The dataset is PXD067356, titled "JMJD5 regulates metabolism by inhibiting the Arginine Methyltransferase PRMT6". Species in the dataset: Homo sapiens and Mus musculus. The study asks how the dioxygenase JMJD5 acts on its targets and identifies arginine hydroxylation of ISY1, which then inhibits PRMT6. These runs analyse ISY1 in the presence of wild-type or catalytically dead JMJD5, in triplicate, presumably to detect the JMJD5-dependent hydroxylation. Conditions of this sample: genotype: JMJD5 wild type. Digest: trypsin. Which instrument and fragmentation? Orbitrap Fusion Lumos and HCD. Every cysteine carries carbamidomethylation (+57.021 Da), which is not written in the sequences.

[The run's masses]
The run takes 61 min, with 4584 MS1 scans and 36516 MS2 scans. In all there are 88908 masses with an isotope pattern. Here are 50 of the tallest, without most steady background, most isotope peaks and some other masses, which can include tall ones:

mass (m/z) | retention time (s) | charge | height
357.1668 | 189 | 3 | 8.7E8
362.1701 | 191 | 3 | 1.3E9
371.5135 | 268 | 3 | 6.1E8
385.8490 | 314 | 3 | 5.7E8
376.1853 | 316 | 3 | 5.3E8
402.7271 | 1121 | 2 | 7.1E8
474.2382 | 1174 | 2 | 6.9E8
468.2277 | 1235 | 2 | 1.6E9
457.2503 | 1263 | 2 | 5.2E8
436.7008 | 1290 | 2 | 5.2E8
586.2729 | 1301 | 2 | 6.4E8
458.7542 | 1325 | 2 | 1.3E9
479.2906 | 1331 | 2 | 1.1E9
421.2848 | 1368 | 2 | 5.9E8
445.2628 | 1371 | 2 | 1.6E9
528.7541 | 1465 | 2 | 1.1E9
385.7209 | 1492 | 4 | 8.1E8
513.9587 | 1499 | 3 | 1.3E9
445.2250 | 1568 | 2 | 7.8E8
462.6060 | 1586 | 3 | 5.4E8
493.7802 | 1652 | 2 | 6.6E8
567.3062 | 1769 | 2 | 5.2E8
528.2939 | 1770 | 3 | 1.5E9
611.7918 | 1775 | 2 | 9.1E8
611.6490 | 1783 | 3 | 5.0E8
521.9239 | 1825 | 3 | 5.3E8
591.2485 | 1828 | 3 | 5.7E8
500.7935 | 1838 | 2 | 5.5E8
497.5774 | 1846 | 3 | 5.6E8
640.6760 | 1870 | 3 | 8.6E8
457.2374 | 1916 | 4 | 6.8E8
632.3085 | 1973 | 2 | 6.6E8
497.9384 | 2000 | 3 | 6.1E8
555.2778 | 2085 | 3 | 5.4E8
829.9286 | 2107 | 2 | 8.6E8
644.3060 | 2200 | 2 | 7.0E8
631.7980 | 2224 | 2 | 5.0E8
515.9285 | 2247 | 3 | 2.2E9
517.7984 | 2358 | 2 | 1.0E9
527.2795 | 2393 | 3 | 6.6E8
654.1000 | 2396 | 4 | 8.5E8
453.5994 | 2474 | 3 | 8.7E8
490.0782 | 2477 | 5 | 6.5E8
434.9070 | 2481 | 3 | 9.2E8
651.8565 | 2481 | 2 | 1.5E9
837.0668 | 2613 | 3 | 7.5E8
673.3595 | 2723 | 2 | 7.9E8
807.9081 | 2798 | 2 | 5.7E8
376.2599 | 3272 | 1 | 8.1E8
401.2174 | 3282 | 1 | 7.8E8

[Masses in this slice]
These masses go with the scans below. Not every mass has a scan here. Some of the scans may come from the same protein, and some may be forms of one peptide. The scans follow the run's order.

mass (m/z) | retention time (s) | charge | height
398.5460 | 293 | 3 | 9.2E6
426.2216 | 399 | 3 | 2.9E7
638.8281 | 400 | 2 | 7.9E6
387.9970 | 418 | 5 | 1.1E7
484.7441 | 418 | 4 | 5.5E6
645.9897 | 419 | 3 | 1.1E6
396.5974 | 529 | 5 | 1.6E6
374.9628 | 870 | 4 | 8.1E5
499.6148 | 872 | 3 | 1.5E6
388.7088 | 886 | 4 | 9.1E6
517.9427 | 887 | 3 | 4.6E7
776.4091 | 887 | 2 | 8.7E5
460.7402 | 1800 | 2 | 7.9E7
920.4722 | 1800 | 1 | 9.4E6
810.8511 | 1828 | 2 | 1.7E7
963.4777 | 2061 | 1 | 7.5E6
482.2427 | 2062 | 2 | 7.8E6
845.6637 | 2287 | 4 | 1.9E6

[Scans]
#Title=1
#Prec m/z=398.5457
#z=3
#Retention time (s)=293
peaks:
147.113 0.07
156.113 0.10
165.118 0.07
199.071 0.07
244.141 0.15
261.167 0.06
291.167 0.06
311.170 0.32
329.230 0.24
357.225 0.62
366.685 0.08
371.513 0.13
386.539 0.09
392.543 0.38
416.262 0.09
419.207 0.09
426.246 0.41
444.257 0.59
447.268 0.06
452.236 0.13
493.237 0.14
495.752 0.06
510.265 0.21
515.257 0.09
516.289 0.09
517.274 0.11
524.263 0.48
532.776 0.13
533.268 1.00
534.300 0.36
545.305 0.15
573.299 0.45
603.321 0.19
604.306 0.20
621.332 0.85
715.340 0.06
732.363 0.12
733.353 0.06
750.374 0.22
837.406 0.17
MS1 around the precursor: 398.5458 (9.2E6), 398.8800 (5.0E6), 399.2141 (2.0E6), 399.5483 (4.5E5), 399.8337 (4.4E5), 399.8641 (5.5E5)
Proposed peptide: RSISESSRSGK 0.99
Fragment assignments:
mz,ion
147.113,y1
291.167,y3
447.268,y4
534.300,y5
621.332,y6
311.170,y6(2+)
750.374,y7
837.406,y8
419.207,y8(2+)
244.141,b2
357.225,b3
444.257,b4
573.299,b5
452.236,b8(2+)
495.752,b9(2+)
524.263,b10(2+)
516.289,y5-H2O
517.274,y5-NH3
603.321,y6-H2O
604.306,y6-NH3
732.363,y7-H2O
733.353,y7-NH3
366.685,y7-H2O(2+)
510.265,y10-H2O(2+)
426.246,b4-H2O
515.257,b10-H2O(2+)
329.230,a3
416.262,a4
545.305,a5
392.543,p-H2O(3+)

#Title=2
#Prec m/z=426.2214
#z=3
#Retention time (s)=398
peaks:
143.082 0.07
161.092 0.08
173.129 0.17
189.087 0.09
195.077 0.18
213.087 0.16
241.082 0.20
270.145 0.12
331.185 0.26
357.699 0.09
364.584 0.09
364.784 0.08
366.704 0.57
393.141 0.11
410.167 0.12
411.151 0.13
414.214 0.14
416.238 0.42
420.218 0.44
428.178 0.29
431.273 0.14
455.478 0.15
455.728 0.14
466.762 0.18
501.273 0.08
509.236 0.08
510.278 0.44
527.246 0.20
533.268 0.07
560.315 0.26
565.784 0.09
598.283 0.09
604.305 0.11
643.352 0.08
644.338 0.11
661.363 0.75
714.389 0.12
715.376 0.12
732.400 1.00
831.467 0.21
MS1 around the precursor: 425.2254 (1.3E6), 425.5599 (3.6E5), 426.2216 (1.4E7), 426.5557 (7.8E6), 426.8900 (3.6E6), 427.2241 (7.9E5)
Proposed peptide: QESTVATERQK 0.99
Fragment assignments:
mz,ion
431.273,y3
560.315,y4
661.363,y5
331.185,y5(2+)
732.400,y6
366.704,y6(2+)
831.467,y7
416.238,y7(2+)
466.762,y8(2+)
510.278,y9(2+)
643.352,y5-H2O
644.338,y5-NH3
714.389,y6-H2O
715.376,y6-NH3
357.699,y6-H2O(2+)
501.273,y9-H2O(2+)
241.082,b2-NH3
428.178,b4-H2O
527.246,b5-H2O
598.283,b6-H2O
420.218,p-H2O(3+)
161.092,internal ST-CO
189.087,internal ST

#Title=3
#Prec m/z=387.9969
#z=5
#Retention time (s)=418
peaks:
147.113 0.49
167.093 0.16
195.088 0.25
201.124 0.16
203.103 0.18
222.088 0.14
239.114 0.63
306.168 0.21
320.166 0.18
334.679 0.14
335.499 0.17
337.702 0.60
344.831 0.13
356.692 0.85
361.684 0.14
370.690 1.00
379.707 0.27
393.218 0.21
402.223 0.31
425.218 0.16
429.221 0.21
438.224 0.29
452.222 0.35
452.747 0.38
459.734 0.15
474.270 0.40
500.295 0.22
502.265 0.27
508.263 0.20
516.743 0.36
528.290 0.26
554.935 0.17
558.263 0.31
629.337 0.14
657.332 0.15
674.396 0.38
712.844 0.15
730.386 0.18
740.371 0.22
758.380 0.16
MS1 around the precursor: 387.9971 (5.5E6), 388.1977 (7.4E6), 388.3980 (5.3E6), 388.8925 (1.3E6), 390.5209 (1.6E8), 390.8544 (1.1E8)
Proposed peptide: THHRAHYETEGSRGAVK 0.90
Fragment assignments:
mz,ion
147.113,y1
674.396,y7
337.702,y7(2+)
402.223,y8(2+)
452.747,y9(2+)
239.114,b2
740.371,b6
370.690,b6(2+)
452.222,b7(2+)
516.743,b8(2+)
344.831,b8(3+)
393.218,y8-H2O(2+)
508.263,y10-H2O(2+)
361.684,b6-H2O(2+)
558.263,b9-H2O(2+)
502.265,internal HHRA

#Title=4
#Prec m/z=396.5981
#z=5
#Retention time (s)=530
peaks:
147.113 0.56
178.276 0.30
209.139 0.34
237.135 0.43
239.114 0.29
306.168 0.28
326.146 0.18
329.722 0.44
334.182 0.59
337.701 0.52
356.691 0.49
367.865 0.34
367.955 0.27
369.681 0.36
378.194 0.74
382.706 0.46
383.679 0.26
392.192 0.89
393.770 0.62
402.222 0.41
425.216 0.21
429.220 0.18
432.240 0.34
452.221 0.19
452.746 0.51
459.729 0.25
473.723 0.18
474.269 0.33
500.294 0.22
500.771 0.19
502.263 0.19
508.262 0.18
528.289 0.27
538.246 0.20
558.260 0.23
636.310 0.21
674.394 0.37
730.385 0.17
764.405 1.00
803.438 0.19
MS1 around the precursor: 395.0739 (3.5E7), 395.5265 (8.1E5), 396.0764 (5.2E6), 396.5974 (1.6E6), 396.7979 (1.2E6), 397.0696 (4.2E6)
Proposed peptide: no peptide assigned

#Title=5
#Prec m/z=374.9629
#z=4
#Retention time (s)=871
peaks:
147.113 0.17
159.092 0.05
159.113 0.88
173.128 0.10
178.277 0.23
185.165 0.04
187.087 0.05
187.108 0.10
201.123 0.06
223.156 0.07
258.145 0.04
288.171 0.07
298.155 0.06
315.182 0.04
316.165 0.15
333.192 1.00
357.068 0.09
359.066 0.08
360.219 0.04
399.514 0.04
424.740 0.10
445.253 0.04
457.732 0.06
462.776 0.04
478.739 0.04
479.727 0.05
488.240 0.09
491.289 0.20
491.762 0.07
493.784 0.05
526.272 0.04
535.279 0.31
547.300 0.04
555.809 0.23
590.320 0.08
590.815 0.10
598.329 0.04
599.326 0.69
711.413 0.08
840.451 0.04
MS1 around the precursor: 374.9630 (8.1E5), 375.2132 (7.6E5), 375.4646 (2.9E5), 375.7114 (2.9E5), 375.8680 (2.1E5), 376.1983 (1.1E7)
Proposed peptide: SVLSEGHQRTVRK 0.99
Fragment assignments:
mz,ion
147.113,y1
462.776,y7(2+)
491.289,y8(2+)
555.809,y9(2+)
599.326,y10(2+)
187.108,b2
547.300,y9-NH3(2+)
590.320,y10-H2O(2+)
590.815,y10-NH3(2+)
159.113,a2
173.128,internal LS-CO
201.123,internal LS

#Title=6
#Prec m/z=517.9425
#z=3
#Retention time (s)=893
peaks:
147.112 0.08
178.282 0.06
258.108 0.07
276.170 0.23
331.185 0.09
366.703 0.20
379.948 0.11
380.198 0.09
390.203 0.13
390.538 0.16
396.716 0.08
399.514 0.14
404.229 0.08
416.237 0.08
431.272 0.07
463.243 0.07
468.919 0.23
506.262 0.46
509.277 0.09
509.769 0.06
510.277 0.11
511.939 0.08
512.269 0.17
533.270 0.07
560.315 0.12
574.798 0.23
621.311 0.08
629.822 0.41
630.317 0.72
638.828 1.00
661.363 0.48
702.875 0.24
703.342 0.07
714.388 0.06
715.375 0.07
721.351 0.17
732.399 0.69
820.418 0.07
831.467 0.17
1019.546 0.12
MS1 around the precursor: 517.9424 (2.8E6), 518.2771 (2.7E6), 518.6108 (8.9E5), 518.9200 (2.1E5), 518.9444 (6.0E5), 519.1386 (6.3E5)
Against scan 2, the neutral mass is about 275.16 Da heavier. Recurring here: that scan's y4, y5, y5(2+), y6, y6(2+), y7, y7(2+) and y9(2+).
Proposed peptide: FKQESTVATERQK 0.99
Fragment assignments:
mz,ion
147.112,y1
431.272,y3
560.315,y4
661.363,y5
331.185,y5(2+)
732.399,y6
366.703,y6(2+)
831.467,y7
416.237,y7(2+)
1019.546,y9
510.277,y9(2+)
574.798,y10(2+)
638.828,y11(2+)
702.875,y12(2+)
468.919,y12(3+)
276.170,b2
404.229,b3
533.270,b4
721.351,b6
820.418,b7
714.388,y6-H2O
715.375,y6-NH3
629.822,y11-H2O(2+)
703.342,b6-H2O
630.317,b11-H2O(2+)
511.939,p-H2O(3+)
512.269,p-NH3(3+)
258.108,internal QE

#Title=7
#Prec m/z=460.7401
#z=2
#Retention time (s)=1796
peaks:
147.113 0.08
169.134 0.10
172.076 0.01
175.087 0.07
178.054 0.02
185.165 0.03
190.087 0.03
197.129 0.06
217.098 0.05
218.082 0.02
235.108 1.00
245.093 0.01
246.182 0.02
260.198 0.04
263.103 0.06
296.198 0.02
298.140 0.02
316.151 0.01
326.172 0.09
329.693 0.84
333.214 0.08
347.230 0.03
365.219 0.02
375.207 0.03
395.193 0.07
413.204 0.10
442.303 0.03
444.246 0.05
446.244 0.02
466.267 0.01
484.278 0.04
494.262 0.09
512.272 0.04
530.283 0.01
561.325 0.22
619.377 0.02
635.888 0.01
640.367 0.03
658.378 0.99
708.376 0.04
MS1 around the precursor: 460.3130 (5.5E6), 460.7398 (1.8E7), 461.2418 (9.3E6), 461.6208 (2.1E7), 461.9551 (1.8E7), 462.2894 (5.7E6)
Proposed peptide: DFPVESVK 0.98
Fragment assignments:
mz,ion
147.113,y1
246.182,y2
333.214,y3
561.325,y5
658.378,y6
329.693,y6(2+)
263.103,b2
444.246,y4-H2O
640.367,y6-H2O
245.093,b2-H2O
235.108,a2
169.134,internal PV-CO
197.129,internal PV
298.140,internal VES-H2O
316.151,internal VES
326.172,internal PVE
413.204,internal PVES
512.272,internal PVESV

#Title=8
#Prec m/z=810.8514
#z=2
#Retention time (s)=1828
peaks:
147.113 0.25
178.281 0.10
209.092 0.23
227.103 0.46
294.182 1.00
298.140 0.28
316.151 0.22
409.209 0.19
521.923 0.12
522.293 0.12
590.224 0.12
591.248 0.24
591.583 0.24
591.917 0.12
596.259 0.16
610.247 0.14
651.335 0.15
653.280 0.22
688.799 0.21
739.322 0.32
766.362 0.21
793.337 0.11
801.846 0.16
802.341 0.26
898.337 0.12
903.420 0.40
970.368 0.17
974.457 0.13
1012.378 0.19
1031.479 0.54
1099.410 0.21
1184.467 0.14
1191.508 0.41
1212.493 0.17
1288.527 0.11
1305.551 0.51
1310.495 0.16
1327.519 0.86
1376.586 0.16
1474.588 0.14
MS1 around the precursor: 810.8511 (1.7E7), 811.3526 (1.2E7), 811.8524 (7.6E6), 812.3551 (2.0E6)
Proposed peptide: (+42.01)-TTANCGAHDELDFK 0.99
Fragment assignments:
mz,ion
147.113,y1
294.182,y2
409.209,y3
522.293,y4
651.335,y5
766.362,y6
903.420,y7
974.457,y8
1031.479,y9
1191.508,y10
596.259,y10(2+)
1305.551,y11
653.280,y11(2+)
1376.586,y12
688.799,y12(2+)
739.322,y13(2+)
316.151,b3
590.224,b5
970.368,b9
1099.410,b10
1212.493,b11
1327.519,b12
1474.588,b13
1288.527,y11-NH3
227.103,b2-H2O
298.140,b3-H2O
1310.495,b12-NH3
801.846,p-H2O(2+)
802.341,p-NH3(2+)

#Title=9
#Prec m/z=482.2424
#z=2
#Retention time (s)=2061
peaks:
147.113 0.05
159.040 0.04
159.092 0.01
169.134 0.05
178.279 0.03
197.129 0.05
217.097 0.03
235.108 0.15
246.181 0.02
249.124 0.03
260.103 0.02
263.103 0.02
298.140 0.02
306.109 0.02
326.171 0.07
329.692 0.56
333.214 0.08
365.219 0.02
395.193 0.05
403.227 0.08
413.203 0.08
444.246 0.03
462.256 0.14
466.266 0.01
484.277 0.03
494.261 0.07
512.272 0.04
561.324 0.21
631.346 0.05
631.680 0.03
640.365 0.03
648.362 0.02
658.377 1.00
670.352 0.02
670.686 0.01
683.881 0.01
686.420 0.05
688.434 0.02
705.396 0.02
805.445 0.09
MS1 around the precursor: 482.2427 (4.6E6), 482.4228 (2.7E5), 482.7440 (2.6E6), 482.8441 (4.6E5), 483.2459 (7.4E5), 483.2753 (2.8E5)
Against scan 7, this peptide measures about 43.00 Da heavier. Shared peaks include scan 7's y1, y2, y3, y5, y6 and y6(2+). Moved by the same mass: scan 7's b2 to 306.109.
Proposed peptide: (+43.01)-DFPVESVK 0.90
Fragment assignments:
mz,ion
147.113,y1
246.181,y2
333.214,y3
462.256,y4
561.324,y5
658.377,y6
329.692,y6(2+)
805.445,y7
403.227,y7(2+)
159.040,b1
306.109,b2
444.246,y4-H2O
640.365,y6-H2O
169.134,internal PV-CO
197.129,internal PV
326.171,internal PVE
413.203,internal PVES
512.272,internal PVESV

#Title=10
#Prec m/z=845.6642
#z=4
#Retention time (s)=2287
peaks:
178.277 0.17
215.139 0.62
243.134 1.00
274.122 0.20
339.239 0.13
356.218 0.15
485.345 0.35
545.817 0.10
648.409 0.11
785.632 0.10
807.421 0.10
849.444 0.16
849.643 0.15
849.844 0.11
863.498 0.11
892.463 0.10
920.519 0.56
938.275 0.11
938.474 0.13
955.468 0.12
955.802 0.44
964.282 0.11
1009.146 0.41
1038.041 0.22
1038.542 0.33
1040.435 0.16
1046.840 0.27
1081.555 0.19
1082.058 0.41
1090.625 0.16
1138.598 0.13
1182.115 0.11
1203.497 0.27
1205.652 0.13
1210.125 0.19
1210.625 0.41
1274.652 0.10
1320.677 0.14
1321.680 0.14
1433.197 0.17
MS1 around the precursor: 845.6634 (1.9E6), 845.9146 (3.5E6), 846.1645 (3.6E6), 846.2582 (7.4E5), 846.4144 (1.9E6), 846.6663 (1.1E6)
Proposed peptide: LELCSDDQGSLSPARETSIDDGLGSQYPLKK 0.90
Fragment assignments:
mz,ion
485.345,y4
648.409,y5
863.498,y7
920.519,y8
1090.625,y10
545.817,y10(2+)
1205.652,y11
1320.677,y12
1038.041,y19(2+)
1081.555,y20(2+)
1210.125,y23(2+)
955.468,y27(3+)
243.134,b2
356.218,b3
215.139,a2
274.122,internal LC
339.239,internal PLK
1038.542,y19(2+)+i
1082.058,y20(2+)+i
1210.625,y23(2+)+i
1321.680,y12+i

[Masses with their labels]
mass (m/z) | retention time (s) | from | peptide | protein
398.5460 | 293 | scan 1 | RSISESSRSGK | PNN
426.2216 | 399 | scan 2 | QESTVATERQK | PNN
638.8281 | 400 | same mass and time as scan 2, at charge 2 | QESTVATERQK | PNN
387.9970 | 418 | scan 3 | THHRAHYETEGSRGAVK | NFATC3
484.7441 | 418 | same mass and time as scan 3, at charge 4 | THHRAHYETEGSRGAVK | NFATC3
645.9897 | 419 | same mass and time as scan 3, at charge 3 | THHRAHYETEGSRGAVK | NFATC3
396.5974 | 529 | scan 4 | unknown | -
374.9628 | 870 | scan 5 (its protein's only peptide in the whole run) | SVLSEGHQRTVRK | CIAO1 (rests on one peptide)
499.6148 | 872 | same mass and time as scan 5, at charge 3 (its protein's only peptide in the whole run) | SVLSEGHQRTVRK | CIAO1 (rests on one peptide)
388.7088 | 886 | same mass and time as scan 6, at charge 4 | FKQESTVATERQK | PNN
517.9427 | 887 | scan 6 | FKQESTVATERQK | PNN
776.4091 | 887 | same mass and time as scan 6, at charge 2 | FKQESTVATERQK | PNN
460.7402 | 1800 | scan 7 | DFPVESVK | PNN
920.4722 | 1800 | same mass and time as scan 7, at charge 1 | DFPVESVK | PNN
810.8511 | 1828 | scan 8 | (+42.01)-TTANCGAHDELDFK | NFATC3
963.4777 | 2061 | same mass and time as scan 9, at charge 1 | (+43.01)-DFPVESVK | PNN
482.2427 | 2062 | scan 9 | (+43.01)-DFPVESVK | PNN
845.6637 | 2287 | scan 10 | LELCSDDQGSLSPARETSIDDGLGSQYPLKK | NFATC3

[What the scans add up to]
- Scans 1, 2, 6, 7 and 9: 4 peptides of Pinin (PNN, Q9H307). These scans cover residues 156-168, 529-536 and 689-699 of its 717 residues.
- Scans 3, 8 and 10: 3 peptides of Nuclear factor of activated T-cells, cytoplasmic 3 (NFATC3, Q12968). These scans cover residues 2-15, 355-385 and 441-457 of its 1075 residues.